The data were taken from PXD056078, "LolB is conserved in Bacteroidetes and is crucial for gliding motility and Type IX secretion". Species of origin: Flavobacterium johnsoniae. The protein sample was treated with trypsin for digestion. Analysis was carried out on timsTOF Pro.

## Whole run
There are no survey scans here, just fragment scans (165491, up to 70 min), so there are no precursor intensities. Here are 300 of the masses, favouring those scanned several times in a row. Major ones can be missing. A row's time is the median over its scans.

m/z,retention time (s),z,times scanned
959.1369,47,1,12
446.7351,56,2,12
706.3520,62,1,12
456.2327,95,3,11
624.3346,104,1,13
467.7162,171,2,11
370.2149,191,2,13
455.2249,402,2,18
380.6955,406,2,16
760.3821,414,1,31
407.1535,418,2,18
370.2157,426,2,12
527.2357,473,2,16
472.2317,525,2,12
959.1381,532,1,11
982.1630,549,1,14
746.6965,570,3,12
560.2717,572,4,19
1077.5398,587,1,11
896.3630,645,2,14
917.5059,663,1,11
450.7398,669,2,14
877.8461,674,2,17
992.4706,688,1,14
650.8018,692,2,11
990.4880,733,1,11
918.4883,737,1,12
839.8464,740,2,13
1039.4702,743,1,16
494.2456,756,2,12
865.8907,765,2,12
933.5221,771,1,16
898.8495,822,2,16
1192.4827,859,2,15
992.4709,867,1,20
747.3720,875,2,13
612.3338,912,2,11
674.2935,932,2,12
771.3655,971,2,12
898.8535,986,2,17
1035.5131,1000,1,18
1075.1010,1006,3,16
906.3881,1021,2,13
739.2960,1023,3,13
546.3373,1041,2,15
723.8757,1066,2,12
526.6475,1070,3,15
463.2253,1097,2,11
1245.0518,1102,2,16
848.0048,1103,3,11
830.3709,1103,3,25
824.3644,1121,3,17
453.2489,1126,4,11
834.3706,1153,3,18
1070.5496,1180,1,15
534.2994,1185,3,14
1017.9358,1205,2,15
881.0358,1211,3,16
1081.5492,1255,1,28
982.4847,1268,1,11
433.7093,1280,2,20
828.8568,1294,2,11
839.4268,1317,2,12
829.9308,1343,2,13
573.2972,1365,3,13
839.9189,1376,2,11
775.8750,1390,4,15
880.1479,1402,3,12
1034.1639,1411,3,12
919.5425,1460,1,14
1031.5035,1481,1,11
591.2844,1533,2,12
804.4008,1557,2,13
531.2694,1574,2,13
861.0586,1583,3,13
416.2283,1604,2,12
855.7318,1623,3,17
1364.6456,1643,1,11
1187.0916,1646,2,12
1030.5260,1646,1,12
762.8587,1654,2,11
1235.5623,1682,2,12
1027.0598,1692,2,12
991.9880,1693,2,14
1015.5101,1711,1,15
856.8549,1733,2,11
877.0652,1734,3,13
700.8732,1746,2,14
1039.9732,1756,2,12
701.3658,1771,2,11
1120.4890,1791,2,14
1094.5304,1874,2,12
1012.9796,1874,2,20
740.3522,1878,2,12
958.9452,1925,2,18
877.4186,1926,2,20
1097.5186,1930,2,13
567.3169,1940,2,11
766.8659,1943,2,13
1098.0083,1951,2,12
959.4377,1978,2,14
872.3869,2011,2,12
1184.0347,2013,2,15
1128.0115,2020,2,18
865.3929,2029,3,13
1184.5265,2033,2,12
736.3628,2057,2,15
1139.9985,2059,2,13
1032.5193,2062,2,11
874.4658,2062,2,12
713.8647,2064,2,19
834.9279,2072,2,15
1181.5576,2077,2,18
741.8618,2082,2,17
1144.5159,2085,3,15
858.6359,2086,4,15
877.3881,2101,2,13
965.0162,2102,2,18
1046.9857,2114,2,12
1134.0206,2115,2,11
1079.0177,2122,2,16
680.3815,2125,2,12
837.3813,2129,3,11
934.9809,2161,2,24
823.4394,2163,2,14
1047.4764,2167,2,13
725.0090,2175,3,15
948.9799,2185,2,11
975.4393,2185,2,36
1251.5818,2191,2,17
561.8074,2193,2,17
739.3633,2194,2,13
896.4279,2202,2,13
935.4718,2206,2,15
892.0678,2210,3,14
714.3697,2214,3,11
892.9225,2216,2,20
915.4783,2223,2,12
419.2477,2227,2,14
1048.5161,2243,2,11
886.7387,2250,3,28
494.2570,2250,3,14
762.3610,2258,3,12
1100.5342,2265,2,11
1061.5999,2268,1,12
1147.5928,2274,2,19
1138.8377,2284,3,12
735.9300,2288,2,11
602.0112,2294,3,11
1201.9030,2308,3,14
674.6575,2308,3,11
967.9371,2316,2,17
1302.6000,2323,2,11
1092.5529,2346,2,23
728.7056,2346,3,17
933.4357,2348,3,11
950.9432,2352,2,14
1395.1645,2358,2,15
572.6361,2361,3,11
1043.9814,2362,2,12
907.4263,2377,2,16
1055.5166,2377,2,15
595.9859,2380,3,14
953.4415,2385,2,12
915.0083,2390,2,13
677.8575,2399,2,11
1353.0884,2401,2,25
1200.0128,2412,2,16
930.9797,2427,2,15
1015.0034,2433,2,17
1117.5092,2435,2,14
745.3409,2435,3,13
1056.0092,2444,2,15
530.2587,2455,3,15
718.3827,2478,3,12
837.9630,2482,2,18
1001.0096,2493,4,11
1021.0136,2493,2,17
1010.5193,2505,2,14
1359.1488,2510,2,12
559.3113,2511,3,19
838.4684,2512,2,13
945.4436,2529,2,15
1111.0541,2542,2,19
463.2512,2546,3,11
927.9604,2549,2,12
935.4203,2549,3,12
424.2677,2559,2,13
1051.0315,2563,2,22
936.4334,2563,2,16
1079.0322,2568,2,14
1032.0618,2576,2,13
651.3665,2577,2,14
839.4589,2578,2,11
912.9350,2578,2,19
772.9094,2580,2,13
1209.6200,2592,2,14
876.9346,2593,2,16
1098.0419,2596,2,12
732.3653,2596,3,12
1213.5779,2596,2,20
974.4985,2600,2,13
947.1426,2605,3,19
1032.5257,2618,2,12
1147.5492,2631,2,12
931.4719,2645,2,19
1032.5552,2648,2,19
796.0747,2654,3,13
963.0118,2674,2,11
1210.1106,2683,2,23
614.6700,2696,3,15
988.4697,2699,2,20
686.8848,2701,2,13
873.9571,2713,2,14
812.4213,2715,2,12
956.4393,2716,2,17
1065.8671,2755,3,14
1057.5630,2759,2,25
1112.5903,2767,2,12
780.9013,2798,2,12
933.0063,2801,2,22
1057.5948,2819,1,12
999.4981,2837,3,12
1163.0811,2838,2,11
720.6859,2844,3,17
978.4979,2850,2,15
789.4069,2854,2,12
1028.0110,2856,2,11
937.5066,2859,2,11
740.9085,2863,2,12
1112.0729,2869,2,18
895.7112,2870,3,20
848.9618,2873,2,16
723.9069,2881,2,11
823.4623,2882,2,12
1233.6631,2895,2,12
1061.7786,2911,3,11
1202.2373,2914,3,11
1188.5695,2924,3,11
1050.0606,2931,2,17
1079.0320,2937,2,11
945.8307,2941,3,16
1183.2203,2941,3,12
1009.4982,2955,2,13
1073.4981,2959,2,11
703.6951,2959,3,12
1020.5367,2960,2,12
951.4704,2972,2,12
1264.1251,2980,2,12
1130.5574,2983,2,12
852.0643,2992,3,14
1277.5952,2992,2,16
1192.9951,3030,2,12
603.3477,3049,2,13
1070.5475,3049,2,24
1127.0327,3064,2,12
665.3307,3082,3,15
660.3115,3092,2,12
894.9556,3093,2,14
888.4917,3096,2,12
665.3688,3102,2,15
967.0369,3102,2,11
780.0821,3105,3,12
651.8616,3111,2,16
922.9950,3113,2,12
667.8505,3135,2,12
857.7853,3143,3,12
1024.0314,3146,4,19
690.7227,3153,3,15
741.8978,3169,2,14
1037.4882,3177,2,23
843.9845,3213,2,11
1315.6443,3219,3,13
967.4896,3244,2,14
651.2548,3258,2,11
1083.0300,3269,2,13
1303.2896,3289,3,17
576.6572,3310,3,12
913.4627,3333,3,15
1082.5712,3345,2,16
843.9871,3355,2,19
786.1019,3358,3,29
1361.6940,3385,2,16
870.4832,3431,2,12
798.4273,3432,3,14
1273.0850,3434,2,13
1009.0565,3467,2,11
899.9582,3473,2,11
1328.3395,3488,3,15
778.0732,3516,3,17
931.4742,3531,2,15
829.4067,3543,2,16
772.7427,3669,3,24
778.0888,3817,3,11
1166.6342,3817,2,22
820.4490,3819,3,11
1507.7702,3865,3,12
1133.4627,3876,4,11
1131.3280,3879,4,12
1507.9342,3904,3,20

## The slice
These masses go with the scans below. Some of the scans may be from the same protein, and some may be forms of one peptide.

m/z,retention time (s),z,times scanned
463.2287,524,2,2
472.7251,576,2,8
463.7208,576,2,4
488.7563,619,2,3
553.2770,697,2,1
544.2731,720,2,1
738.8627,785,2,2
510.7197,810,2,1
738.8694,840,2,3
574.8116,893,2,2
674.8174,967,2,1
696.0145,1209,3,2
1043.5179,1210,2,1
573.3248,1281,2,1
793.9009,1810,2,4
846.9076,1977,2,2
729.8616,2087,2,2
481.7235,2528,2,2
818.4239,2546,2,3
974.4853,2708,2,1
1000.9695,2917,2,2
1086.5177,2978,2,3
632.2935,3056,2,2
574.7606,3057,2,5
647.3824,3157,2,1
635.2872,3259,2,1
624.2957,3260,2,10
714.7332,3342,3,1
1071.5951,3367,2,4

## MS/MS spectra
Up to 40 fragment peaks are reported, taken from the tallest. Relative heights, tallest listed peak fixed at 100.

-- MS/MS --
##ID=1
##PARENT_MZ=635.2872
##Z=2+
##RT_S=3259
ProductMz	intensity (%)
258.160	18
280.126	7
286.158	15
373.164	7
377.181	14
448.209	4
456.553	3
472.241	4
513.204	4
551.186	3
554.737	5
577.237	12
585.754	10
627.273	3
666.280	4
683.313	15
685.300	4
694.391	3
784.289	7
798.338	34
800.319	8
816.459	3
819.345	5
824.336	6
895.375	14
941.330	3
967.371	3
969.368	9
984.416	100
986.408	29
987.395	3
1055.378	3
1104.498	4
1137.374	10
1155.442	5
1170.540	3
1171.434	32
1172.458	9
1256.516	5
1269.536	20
Peptide call: VWWDVNAPNF and a sodium ion in place of a proton (+21.982 Da), position not fixed by the fragments, 90%
Labelled peaks: 258.160 [a2]; 280.126 [y2]; 286.158 [b2]; 373.164 [internal WW]; 377.181 [y3]; 472.241 [b3]; 798.338 [y7]; 984.416 [y8]; 1104.498 [b9]

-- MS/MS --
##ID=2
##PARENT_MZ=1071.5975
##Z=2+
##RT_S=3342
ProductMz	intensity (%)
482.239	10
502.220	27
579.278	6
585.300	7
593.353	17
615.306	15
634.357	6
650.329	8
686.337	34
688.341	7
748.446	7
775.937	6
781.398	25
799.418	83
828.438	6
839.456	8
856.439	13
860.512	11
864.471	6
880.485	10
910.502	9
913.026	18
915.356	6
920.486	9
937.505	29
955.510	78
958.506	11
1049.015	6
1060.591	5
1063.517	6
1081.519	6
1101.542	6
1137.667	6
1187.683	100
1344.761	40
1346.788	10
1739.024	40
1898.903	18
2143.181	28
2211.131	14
Peptide call: STESPLAIGVPGTIAGVFAVQK, 90%
Labelled peaks: 502.220 [b5]; 615.306 [b6]; 686.337 [b7]; 748.446 [y7]; 781.398 [b8-H2O]; 799.418 [b8]; 856.439 [b9]; 860.512 [y18-H2O++]; 913.026 [y19++]; 937.505 [b10-H2O]; 955.510 [b10]; 1187.683 [y12]

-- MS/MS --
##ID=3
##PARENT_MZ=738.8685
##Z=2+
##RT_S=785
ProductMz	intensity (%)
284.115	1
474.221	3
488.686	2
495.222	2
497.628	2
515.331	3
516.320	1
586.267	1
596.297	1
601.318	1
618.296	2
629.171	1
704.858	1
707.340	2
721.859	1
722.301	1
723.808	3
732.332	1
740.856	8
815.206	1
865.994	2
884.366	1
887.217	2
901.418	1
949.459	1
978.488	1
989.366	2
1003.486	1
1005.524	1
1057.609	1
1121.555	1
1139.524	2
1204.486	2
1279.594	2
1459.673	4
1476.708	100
Peptide call: KSEEPSAEAISSNK, 60%; or something unlisted, 40%
Labelled peaks: 474.221 [b4]; 1003.486 [y10]; 1476.708 [prec]

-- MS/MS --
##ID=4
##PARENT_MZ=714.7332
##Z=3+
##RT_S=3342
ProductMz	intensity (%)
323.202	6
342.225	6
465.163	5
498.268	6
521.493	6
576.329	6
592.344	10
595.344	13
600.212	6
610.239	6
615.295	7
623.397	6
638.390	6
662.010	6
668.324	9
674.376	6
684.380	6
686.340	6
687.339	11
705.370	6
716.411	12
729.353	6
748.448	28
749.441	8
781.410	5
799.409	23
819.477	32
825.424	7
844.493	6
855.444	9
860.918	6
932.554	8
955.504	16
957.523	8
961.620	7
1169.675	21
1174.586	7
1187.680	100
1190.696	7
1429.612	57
Same neutral mass as scan 2, at another charge and at about the same time. Shared peaks include that scan's b6, b7, b8, b10, y7 and y12.
Peptide call: STESPLAIGVPGTIAGVFAVQK, 90%
Labelled peaks: 592.344 [y5]; 615.295 [b6]; 668.324 [b7-H2O]; 674.376 [y6-NH3]; 686.340 [b7]; 748.448 [y7]; 781.410 [b8-H2O]; 799.409 [b8]; 819.477 [y8]; 932.554 [y9]; 955.504 [b10]; 1169.675 [y12-H2O]; 1187.680 [y12]

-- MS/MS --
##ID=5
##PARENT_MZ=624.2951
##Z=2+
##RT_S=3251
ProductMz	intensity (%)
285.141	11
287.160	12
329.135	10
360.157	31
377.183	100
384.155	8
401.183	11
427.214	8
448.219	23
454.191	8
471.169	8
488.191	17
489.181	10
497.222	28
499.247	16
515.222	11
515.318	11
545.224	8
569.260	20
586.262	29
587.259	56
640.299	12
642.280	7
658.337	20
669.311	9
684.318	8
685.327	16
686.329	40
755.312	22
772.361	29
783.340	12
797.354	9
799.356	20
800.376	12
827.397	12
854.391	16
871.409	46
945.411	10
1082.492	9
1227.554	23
Peptide call: VWWDVNAPNF, 99%
Labelled peaks: 360.157 [y3-NH3]; 377.183 [y3]; 401.183 [internal WDV]; 448.219 [y4]; 488.191 [internal WWD]; 515.222 [internal WDVN]; 569.260 [b4-H2O]; 587.259 [b4]; 658.337 [a5]; 686.329 [b5]; 783.340 [b6-NH3]; 800.376 [b6]; 854.391 [b7-NH3]; 871.409 [b7]; 945.411 [y8-NH3]; 1082.492 [b9]

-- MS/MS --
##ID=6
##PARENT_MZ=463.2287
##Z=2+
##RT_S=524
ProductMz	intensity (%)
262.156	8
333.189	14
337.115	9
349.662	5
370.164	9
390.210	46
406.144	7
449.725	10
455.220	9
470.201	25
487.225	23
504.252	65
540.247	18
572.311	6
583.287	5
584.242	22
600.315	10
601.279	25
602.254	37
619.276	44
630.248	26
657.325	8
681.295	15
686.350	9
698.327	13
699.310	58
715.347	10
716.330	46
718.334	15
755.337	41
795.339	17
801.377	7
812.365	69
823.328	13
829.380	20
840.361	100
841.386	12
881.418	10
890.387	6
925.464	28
Peptide call: unidentified

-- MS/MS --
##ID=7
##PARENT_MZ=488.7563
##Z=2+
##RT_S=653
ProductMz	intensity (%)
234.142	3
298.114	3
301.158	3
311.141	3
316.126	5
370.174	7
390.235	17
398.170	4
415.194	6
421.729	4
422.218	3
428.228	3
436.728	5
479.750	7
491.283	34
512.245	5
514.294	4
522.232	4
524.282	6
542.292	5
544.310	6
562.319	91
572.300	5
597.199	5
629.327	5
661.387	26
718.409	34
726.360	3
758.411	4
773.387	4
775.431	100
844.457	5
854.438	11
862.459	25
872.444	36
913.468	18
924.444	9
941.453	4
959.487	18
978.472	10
Peptide call: NSGGVATGVSK, 99%
Labelled peaks: 234.142 [y2]; 298.114 [b4-H2O]; 316.126 [b4]; 390.235 [y4]; 398.170 [b5-NH3]; 415.194 [b5]; 479.750 [prec-H2O++]; 491.283 [y5]; 544.310 [y6-H2O]; 562.319 [y6]; 661.387 [y7]; 718.409 [y8]; 758.411 [y9-NH3]; 775.431 [y9]; 844.457 [y10-H2O]; 862.459 [y10]

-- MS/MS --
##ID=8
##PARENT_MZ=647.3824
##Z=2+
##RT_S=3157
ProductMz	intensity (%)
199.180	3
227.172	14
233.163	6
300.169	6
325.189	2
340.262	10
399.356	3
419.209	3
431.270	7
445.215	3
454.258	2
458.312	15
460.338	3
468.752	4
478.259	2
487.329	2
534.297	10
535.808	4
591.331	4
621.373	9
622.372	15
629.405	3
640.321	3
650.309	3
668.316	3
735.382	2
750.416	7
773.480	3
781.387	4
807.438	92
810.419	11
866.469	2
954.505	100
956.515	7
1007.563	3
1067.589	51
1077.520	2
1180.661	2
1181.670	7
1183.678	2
Peptide call: ILLFGEYGIIR, 99%
Labelled peaks: 199.180 [a2]; 340.262 [b3]; 458.312 [y4]; 468.752 [y8-H2O++]; 487.329 [b4]; 534.297 [y9++]; 621.373 [y5]; 750.416 [y6]; 807.438 [y7]; 954.505 [y8]; 1067.589 [y9]

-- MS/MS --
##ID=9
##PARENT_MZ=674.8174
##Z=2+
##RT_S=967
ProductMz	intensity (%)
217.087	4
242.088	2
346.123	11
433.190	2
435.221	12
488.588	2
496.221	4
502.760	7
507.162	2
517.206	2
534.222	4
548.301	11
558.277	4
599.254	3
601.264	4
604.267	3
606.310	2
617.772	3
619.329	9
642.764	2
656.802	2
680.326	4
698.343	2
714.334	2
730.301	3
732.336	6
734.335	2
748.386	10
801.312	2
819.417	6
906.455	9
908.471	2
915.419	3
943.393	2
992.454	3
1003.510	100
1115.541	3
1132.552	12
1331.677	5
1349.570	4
Peptide call: SEEPSAEAISSNK, 99%
Labelled peaks: 346.123 [b3]; 435.221 [y4]; 548.301 [y5]; 619.329 [y6]; 730.301 [b7]; 748.386 [y7]; 801.312 [b8]; 819.417 [y8]; 906.455 [y9]; 1003.510 [y10]; 1115.541 [y11-NH3]; 1132.552 [y11]

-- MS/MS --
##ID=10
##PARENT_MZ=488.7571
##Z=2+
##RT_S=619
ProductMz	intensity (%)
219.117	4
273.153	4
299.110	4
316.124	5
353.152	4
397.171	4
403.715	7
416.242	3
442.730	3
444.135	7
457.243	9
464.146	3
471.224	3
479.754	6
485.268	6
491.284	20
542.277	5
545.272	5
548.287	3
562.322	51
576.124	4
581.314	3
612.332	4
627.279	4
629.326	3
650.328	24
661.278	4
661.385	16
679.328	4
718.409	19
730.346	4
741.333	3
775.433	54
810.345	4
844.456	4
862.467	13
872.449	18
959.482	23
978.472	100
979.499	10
The same precursor as scan 7. The peaks in common include scan 7's b4, y5, y6, y7, y8, y9 and y10.
Peptide call: NSGGVATGVSK, 99%
Labelled peaks: 273.153 [y6-NH3++]; 316.124 [b4]; 479.754 [prec-H2O++]; 491.284 [y5]; 562.322 [y6]; 627.279 [b8-NH3]; 661.385 [y7]; 718.409 [y8]; 775.433 [y9]; 844.456 [y10-H2O]; 862.467 [y10]

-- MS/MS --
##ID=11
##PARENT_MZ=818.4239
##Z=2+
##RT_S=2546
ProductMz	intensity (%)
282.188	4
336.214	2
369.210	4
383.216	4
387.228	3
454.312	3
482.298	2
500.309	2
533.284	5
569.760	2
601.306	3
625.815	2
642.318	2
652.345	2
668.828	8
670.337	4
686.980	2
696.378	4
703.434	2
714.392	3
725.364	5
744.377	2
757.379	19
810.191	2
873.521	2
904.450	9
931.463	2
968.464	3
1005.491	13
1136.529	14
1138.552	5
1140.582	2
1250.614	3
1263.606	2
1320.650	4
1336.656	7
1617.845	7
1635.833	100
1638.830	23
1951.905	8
Peptide call: VSLSLMTFSHQMVR, 99%
Labelled peaks: 369.210 [b4-H2O]; 387.228 [b4]; 482.298 [b5-H2O]; 500.309 [b5]; 533.284 [y4]; 668.828 [y11++]; 670.337 [y5]; 714.392 [b7-H2O]; 725.364 [y12++]; 757.379 [y6]; 904.450 [y7]; 1005.491 [y8]; 1136.529 [y9]; 1336.656 [y11]; 1635.833 [prec]

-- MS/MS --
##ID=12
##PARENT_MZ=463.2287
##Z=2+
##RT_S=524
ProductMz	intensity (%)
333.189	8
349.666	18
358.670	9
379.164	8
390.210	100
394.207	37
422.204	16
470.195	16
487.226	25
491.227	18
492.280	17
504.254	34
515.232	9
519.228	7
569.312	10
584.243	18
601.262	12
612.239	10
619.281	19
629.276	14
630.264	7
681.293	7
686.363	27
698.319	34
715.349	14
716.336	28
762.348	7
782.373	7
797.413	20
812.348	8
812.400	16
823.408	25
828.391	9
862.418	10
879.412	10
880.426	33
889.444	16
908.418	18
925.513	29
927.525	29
Peptide call: no confident match

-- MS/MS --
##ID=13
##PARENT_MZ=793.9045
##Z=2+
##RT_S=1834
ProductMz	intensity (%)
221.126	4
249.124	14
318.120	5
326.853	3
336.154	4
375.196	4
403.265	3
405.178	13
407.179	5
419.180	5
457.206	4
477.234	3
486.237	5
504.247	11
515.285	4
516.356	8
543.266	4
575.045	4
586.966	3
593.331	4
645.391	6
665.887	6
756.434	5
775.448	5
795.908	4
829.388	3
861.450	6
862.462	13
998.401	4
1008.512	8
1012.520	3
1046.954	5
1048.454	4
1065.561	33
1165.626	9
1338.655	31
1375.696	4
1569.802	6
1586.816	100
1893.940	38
Peptide call: TFSSVGFSEELQKK, 90%
Labelled peaks: 221.126 [a2]; 249.124 [b2]; 336.154 [b3]; 403.265 [y3]; 405.178 [b4-H2O]; 504.247 [b5-H2O]; 516.356 [y4]; 645.391 [y5]; 756.434 [y6-H2O]; 1065.561 [y9]; 1586.816 [prec]

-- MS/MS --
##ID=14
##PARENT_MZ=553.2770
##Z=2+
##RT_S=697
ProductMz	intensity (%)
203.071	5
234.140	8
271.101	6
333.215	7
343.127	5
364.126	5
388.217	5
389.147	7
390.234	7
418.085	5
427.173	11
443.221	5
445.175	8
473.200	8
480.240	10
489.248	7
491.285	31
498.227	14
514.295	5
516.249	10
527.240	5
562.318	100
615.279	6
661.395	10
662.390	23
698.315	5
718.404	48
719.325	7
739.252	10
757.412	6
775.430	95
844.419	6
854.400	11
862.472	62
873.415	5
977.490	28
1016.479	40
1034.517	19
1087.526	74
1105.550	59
Compared with scan 10, the neutral mass is about 129.04 Da heavier. Shared peaks include scan 10's y5, y6, y7, y8, y9 and y10. Shifted by that mass: scan 10's b4 to 445.175 (b6 here).
Peptide call: AGN[+0.9840]SGGVATGVSK, 99%
Labelled peaks: 333.215 [y3]; 388.217 [y9++]; 390.234 [y4]; 445.175 [b6]; 480.240 [y11-H2O++]; 489.248 [y11++]; 491.285 [y5]; 562.318 [y6]; 615.279 [b8]; 661.395 [y7]; 698.315 [b9-H2O]; 718.404 [y8]; 757.412 [y9-H2O]; 775.430 [y9]; 854.400 [b11-H2O]; 862.472 [y10]; 977.490 [y11]; 1034.517 [y12]; 1105.550 [prec]

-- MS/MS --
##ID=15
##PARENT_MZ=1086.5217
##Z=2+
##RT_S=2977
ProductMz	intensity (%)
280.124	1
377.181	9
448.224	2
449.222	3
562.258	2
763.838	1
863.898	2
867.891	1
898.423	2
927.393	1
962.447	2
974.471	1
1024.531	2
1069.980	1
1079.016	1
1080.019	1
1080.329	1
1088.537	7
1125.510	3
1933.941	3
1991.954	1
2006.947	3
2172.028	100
Relative to scan 5, this peptide measures about 924.45 Da heavier. The peaks in common include scan 5's y3 and y4. Moved by the same mass: scan 5's b9 to 2006.947 (b19 here).
Peptide call: LGGPDNGGTRVWWDVNAPNF, 90%
Labelled peaks: 280.124 [y2]; 377.181 [y3]; 448.224 [y4]; 562.258 [y5]; 898.423 [b17++]; 962.447 [y8]; 1024.531 [b11]; 2006.947 [b19]; 2172.028 [prec]

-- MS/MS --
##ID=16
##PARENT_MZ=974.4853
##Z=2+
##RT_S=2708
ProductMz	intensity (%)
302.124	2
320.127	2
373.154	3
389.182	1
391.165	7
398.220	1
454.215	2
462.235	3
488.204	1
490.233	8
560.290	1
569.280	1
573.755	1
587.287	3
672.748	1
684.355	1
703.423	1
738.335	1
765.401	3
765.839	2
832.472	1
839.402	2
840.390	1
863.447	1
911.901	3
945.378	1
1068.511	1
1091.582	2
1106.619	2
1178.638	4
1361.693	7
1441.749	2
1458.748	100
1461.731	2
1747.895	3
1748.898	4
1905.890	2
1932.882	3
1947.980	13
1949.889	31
Peptide call: VTSMAPPSSGGIC[+57.0215]LAQIMK, 90%
Labelled peaks: 320.127 [internal TSM]; 391.165 [internal TSMA]; 490.233 [b5]; 569.280 [b6-H2O]; 587.287 [b6]; 703.423 [y6]; 765.401 [y15++]; 840.390 [b9-H2O]; 863.447 [y7]; 1361.693 [y13]; 1458.748 [y14]; 1947.980 [prec]

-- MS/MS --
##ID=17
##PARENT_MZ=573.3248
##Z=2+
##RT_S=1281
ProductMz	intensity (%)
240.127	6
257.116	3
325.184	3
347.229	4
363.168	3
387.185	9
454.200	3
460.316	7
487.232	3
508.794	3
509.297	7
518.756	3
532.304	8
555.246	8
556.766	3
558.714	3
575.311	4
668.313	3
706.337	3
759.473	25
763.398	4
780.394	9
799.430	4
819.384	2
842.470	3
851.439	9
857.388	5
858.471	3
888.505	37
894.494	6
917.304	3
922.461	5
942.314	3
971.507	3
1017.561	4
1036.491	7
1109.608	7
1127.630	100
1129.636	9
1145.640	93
Peptide call: EKEGELILSK, 99%
Labelled peaks: 347.229 [y3]; 387.185 [b3]; 460.316 [y4]; 508.794 [y9++]; 555.246 [b5-H2O]; 668.313 [b6-H2O]; 759.473 [y7]; 799.430 [b7]; 888.505 [y8]; 894.494 [b8-H2O]; 1145.640 [prec]

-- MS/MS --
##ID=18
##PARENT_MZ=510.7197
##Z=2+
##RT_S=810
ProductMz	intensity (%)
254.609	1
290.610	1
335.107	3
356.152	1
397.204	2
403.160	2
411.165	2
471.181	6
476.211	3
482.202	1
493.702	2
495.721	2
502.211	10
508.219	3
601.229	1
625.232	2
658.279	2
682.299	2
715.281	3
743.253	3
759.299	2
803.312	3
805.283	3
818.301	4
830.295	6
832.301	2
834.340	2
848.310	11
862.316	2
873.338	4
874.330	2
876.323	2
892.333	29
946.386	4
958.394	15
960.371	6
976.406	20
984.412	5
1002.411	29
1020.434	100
Peptide call: unidentified

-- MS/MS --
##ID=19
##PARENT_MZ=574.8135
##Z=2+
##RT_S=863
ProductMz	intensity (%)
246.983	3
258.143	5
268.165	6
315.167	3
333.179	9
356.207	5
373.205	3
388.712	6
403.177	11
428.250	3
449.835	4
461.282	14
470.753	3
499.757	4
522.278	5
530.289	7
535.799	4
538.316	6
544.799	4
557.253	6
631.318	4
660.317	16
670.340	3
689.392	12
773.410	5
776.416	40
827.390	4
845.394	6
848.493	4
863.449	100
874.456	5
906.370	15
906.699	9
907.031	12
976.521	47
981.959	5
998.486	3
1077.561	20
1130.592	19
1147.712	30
Peptide call: ATLSSDIKEGK, 99%
Labelled peaks: 258.143 [internal KE]; 268.165 [b3-H2O]; 315.167 [y3-H2O]; 333.179 [y3]; 373.205 [b4]; 388.712 [y7++]; 428.250 [internal IKEG]; 530.289 [y10-H2O++]; 557.253 [b6-H2O]; 670.340 [b7-H2O]; 689.392 [y6]; 776.416 [y7]; 863.449 [y8]; 976.521 [y9]; 1077.561 [y10]

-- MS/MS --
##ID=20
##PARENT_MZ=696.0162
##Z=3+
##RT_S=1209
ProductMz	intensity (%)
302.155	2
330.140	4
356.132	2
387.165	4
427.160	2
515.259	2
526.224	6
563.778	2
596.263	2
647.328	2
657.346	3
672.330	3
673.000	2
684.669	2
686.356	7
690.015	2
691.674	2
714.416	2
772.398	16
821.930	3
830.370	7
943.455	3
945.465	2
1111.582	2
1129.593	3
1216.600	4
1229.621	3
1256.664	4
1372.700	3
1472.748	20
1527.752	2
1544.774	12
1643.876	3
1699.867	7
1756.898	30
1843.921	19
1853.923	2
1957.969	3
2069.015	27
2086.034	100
Peptide call: AGNSGGVATGVSK[+57.0215]LGGPDNGGTR, 70%; or something unlisted, 30%
Labelled peaks: 330.140 [b4]; 387.165 [b5]; 427.160 [b6-NH3]; 526.224 [b7-NH3]; 563.778 [b13-NH3++]; 657.346 [b15++]; 686.356 [y14++]; 690.015 [prec-H2O+++]; 772.398 [y16++]; 821.930 [y17++]; 830.370 [y9]; 943.455 [y10]; 1256.664 [b14]; 1472.748 [y15]; 1699.867 [y18]; 1756.898 [y19]; 1843.921 [y20]; 1957.969 [y21]; 2086.034 [prec]

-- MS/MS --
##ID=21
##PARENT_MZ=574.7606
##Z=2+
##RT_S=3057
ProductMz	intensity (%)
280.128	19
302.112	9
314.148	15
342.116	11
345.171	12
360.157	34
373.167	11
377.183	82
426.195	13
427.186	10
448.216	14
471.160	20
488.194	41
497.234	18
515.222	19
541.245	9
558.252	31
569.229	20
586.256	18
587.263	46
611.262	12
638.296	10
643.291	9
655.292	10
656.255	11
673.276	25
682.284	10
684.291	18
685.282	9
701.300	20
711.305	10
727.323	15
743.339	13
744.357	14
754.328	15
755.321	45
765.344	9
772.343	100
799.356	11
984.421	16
Against scan 5, this peptide measures about 99.07 Da lighter. Shared peaks include scan 5's y3 and y4. Shifted by that mass: that scan's b4 to 488.194 (b3 here), b5 to 587.263 (b4 here), b6 to 701.300 (b5 here), b7 to 772.343 (b6 here).
Peptide call: WWDVNAPNF, 99%
Labelled peaks: 280.128 [y2]; 302.112 [internal WD]; 345.171 [a2]; 360.157 [y3-NH3]; 373.167 [b2]; 377.183 [y3]; 448.216 [y4]; 488.194 [b3]; 515.222 [internal WDVN]; 587.263 [b4]; 701.300 [b5]; 754.328 [b6-H2O]; 755.321 [b6-NH3]; 772.343 [b6]

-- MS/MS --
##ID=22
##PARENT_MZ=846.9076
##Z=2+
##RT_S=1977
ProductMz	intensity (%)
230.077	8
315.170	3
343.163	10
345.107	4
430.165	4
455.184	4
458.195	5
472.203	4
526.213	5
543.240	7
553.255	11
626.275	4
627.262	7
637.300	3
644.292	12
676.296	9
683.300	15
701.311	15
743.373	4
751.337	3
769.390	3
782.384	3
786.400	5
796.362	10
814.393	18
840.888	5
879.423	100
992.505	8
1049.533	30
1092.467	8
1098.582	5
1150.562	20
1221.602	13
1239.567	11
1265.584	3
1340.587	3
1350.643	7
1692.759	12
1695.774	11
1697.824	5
Peptide call: DNIEATGIPTQSFDGK, 99%
Labelled peaks: 230.077 [b2]; 315.170 [a3]; 343.163 [b3]; 455.184 [b4-NH3]; 472.203 [b4]; 526.213 [b5-NH3]; 543.240 [b5]; 553.255 [y5]; 626.275 [b6-H2O]; 627.262 [b6-NH3]; 644.292 [b6]; 676.296 [internal PTQSFD]; 683.300 [b7-H2O]; 701.311 [b7]; 786.400 [a8]; 814.393 [b8]; 879.423 [y8]; 992.505 [y9]; 1049.533 [y10]; 1150.562 [y11]; 1221.602 [y12]; 1350.643 [y13]

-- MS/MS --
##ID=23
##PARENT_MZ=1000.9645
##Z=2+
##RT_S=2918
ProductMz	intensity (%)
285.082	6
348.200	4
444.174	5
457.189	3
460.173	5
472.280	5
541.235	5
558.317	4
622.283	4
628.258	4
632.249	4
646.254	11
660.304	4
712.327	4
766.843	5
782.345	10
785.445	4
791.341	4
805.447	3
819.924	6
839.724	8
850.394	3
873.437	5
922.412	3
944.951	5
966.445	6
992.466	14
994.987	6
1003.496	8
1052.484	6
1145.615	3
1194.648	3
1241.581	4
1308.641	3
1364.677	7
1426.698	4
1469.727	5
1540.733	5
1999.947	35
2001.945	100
Peptide call: LC[+57.0215]GSGGGGYILGFTEDLER, 60%; or something unlisted, 40%
Labelled peaks: 457.189 [b5-H2O]; 628.258 [b8-H2O]; 646.254 [b8]; 922.412 [b10]; 966.445 [y8]; 992.466 [prec-NH3++]; 1469.727 [y13]

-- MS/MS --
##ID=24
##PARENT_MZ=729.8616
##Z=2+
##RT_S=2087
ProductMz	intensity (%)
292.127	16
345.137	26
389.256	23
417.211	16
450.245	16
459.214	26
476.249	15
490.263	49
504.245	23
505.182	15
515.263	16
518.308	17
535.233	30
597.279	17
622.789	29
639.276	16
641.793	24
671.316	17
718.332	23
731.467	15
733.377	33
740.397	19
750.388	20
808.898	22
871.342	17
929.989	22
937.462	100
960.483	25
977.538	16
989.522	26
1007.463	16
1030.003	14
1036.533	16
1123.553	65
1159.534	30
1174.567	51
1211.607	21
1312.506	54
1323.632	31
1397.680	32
Peptide call: TFSSVGFSEELQK, 90%
Labelled peaks: 292.127 [internal GFS]; 504.245 [b5-H2O]; 597.279 [y11-NH3++]; 733.377 [y6]; 937.462 [y8]; 1036.533 [y9]; 1123.553 [y10]

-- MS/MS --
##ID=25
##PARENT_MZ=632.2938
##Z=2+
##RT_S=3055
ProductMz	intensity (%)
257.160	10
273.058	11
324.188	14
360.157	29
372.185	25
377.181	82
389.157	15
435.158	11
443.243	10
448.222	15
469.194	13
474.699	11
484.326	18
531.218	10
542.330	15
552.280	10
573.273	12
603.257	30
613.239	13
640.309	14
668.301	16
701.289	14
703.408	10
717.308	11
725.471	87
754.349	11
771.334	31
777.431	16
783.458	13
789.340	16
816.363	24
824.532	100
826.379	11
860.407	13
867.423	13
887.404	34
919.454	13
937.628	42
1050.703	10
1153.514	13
Peptide call: VW[+15.9949]WDVNAPNF, 20%; or VWW[+15.9949]DVNAPNF, 20%; or something unlisted, 60%
Localization is not certain.
Labelled peaks for the first candidate: 360.157 [y3-NH3]; 377.181 [y3]; 448.222 [y4]; 603.257 [b4]; 816.363 [b6]; 887.404 [b7]

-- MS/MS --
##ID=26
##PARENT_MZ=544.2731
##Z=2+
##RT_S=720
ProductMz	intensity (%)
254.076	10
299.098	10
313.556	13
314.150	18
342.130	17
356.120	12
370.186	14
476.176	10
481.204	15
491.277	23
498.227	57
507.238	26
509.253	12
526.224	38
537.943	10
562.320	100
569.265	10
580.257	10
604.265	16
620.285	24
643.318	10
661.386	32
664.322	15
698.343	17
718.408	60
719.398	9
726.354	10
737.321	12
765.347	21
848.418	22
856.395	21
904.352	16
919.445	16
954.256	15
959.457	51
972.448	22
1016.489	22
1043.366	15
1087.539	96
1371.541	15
Peptide call: AGN[-17.0265]SGGVATGVSK, 35%; or something unlisted, 65%
Labelled peaks: 299.098 [internal GN[-17.0265]SG]; 491.277 [y5]; 498.227 [a7]; 526.224 [b7]; 562.320 [y6]; 661.386 [y7]; 718.408 [y8]; 737.321 [b10-H2O]; 1016.489 [y12]; 1087.539 [prec]

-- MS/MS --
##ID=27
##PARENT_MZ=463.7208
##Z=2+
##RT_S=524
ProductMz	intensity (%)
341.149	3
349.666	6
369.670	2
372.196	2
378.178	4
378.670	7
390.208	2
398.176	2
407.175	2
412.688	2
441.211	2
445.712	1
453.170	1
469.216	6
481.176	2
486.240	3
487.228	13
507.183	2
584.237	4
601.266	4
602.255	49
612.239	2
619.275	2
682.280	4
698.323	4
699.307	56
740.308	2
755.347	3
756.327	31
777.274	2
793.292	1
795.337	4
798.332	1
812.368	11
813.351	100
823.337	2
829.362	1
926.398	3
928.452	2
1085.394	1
Peptide call: LGGPDN[-17.0265]GGTR, 75%; or something unlisted, 25%
Labelled peaks: 341.149 [y7-H2O++]; 372.196 [y4-H2O]; 378.670 [y8++]; 390.208 [y4]; 398.176 [y9-H2O++]; 407.175 [y9++]; 469.216 [y5-H2O]; 487.228 [y5]; 584.237 [y6-H2O]; 602.255 [y6]; 682.280 [y7-NH3]; 699.307 [y7]; 756.327 [y8]; 795.337 [y9-H2O]; 813.351 [y9]

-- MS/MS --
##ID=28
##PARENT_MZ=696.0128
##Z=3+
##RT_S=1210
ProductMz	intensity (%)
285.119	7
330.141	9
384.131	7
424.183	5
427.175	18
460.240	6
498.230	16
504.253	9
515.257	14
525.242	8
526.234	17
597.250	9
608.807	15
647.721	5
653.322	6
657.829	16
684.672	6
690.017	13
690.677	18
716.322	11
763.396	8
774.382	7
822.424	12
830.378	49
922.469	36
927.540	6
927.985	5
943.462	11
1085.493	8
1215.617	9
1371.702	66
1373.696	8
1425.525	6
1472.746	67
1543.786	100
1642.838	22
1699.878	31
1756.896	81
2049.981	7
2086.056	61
Peptide call: AGNSGGVATGVSK[+57.0215]LGGPDNGGTR, 70%; or something unlisted, 30%
Labelled peaks: 330.141 [b4]; 504.253 [y5]; 525.242 [b7-H2O]; 690.017 [prec-H2O+++]; 763.396 [y16-H2O++]; 830.378 [y9]; 922.469 [y20++]; 943.462 [y10]; 1215.617 [y12]; 1371.702 [y14]; 1472.746 [y15]; 1543.786 [y16]; 1699.878 [y18]; 1756.896 [y19]

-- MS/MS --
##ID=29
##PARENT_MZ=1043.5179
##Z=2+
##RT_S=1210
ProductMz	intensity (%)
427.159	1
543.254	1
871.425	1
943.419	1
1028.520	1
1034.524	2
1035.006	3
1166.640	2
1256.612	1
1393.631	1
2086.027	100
Peptide call: AGNSGGVATGVSK[+57.0215]LGGPDNGGTR, 30%; or something unlisted, 70%
Labelled peaks: 427.159 [b6-NH3]; 543.254 [b7]; 871.425 [b11]; 1034.524 [prec-H2O++]; 1035.006 [prec-NH3++]; 2086.027 [prec]

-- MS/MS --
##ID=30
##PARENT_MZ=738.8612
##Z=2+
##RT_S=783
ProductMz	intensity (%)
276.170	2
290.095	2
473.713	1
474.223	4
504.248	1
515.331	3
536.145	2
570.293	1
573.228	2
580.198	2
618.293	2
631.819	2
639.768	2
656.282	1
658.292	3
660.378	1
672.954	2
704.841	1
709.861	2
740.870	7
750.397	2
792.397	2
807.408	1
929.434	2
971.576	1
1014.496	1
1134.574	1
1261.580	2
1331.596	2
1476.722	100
Peptide call: KSEEPSAEAISSNK, 90%
Labelled peaks: 474.223 [b4]; 658.292 [b6]; 929.434 [b9]; 1261.580 [y12]; 1331.596 [y13-NH3]; 1476.722 [prec]

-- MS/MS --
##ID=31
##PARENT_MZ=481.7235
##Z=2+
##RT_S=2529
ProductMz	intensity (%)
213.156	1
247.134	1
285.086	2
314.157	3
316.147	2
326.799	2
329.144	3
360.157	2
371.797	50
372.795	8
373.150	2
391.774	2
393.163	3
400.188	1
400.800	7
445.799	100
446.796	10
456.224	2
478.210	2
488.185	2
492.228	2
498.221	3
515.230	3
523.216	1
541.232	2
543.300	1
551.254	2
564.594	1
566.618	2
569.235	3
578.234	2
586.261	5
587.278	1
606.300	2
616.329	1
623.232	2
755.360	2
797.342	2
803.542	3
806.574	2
Relative to scan 5, this peptide measures about 285.14 Da lighter. Moved by the same mass: scan 5's b6 to 515.230 (b4 here), b7 to 586.261 (b5 here), b9 to 797.342 (b7 here).
Peptide call: WDVNAPNF, 65%; or something unlisted, 35%
Labelled peaks: 360.157 [y3-NH3]; 515.230 [b4]; 569.235 [b5-NH3]; 586.261 [b5]; 797.342 [b7]

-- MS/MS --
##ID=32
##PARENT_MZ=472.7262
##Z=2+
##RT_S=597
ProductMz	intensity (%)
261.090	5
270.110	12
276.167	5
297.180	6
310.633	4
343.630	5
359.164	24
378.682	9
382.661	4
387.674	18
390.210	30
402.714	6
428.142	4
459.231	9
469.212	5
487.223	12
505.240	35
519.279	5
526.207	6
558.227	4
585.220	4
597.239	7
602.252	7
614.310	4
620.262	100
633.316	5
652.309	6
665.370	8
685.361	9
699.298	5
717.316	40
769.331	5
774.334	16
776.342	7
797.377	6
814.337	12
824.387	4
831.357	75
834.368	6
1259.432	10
Peptide call: LGGPDN[+0.9840]GGTR, 99%
Labelled peaks: 270.110 [internal GPD]; 276.167 [y2]; 310.633 [y6++]; 359.164 [y7++]; 387.674 [y8++]; 390.210 [y4]; 487.223 [y5-H2O]; 505.240 [y5]; 602.252 [y6-H2O]; 620.262 [y6]; 699.298 [y7-H2O]; 717.316 [y7]; 774.334 [y8]; 814.337 [y9-NH3]; 831.357 [y9]

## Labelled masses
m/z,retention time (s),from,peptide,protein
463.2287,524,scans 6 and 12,unknown,-
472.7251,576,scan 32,LGGPDN[+0.9840]GGTR,RagB/SusD domain protein (A5FB66)
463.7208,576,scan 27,LGGPDN[-17.0265]GGTR (uncertain),"RagB/SusD domain protein (A5FB66), if the peptide is right"
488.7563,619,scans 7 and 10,NSGGVATGVSK,RagB/SusD domain protein (A5FB66)
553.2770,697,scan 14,AGN[+0.9840]SGGVATGVSK,RagB/SusD domain protein (A5FB66)
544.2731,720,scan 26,AGN[-17.0265]SGGVATGVSK (only a guess),"RagB/SusD domain protein (A5FB66), if the peptide is right"
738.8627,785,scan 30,KSEEPSAEAISSNK,Mevalonate kinase (A0A1M5GTC4)
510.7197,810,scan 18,unknown,-
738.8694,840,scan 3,KSEEPSAEAISSNK (uncertain),"Mevalonate kinase (A0A1M5GTC4), if the peptide is right"
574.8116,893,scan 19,ATLSSDIKEGK,Glutathione hydrolase proenzyme (A5FBB1)
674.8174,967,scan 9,SEEPSAEAISSNK,Mevalonate kinase (A0A1M5GTC4)
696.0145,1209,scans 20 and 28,AGNSGGVATGVSK[+57.0215]LGGPDNGGTR (uncertain),"RagB/SusD domain protein (A5FB66), if the peptide is right"
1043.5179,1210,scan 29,AGNSGGVATGVSK[+57.0215]LGGPDNGGTR (only a guess),"RagB/SusD domain protein (A5FB66), if the peptide is right"
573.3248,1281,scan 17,EKEGELILSK,rlmH
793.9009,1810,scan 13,TFSSVGFSEELQKK,rlmH
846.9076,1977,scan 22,DNIEATGIPTQSFDGK,Mevalonate kinase (A0A1M5GTC4)
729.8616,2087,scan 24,TFSSVGFSEELQK,rlmH
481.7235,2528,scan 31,WDVNAPNF (uncertain),"RagB/SusD domain protein (A5FB66), if the peptide is right"
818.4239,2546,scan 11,VSLSLMTFSHQMVR,rlmH
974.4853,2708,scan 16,VTSMAPPSSGGIC[+57.0215]LAQIMK,Glutathione hydrolase proenzyme (A5FBB1)
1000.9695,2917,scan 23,LC[+57.0215]GSGGGGYILGFTEDLER (uncertain),"Mevalonate kinase (A0A1M5GTC4), if the peptide is right"
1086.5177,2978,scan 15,LGGPDNGGTRVWWDVNAPNF,RagB/SusD domain protein (A5FB66)
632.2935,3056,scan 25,VW[+15.9949]WDVNAPNF (only a guess),"RagB/SusD domain protein (A5FB66), if the peptide is right"
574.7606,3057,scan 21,WWDVNAPNF,RagB/SusD domain protein (A5FB66)
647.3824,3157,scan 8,ILLFGEYGIIR,Mevalonate kinase (A0A1M5GTC4)
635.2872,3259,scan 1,"VWWDVNAPNF, carrying a sodium ion in place of a proton (+21.982 Da) at an undetermined site",RagB/SusD domain protein (A5FB66)
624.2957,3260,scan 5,VWWDVNAPNF,RagB/SusD domain protein (A5FB66)
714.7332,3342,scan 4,STESPLAIGVPGTIAGVFAVQK,Glutathione hydrolase proenzyme (A5FBB1)
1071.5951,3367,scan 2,STESPLAIGVPGTIAGVFAVQK,Glutathione hydrolase proenzyme (A5FBB1)

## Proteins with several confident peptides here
- Scans 1, 5, 7, 10, 14, 15, 21 and 32: 6 peptides of RagB/SusD domain protein (Fjoh_4558, A5FB66). These scans cover residues 494-526 of its 526 residues. Scans 20, 25, 26, 27, 28, 29 and 31 may belong here too.
- Scans 2, 4, 16 and 19: 3 peptides of Glutathione hydrolase proenzyme (Fjoh_4506, A5FBB1). These scans cover residues 120-141, 265-283 and 350-360 of its 560 residues.
- Scans 8, 9, 22 and 30: 4 peptides of Mevalonate kinase (SAMN05444388_101558, A0A1M5GTC4). These scans cover residues 10-20, 38-51 and 166-181 of its 312 residues. Scans 3 and 23 may belong here too.
- Scans 11, 13, 17 and 24: 4 peptides of Ribosomal RNA large subunit methyltransferase H (rlmH, A5FE53). These scans cover residues 54-63, 79-92 and 122-135 of its 157 residues.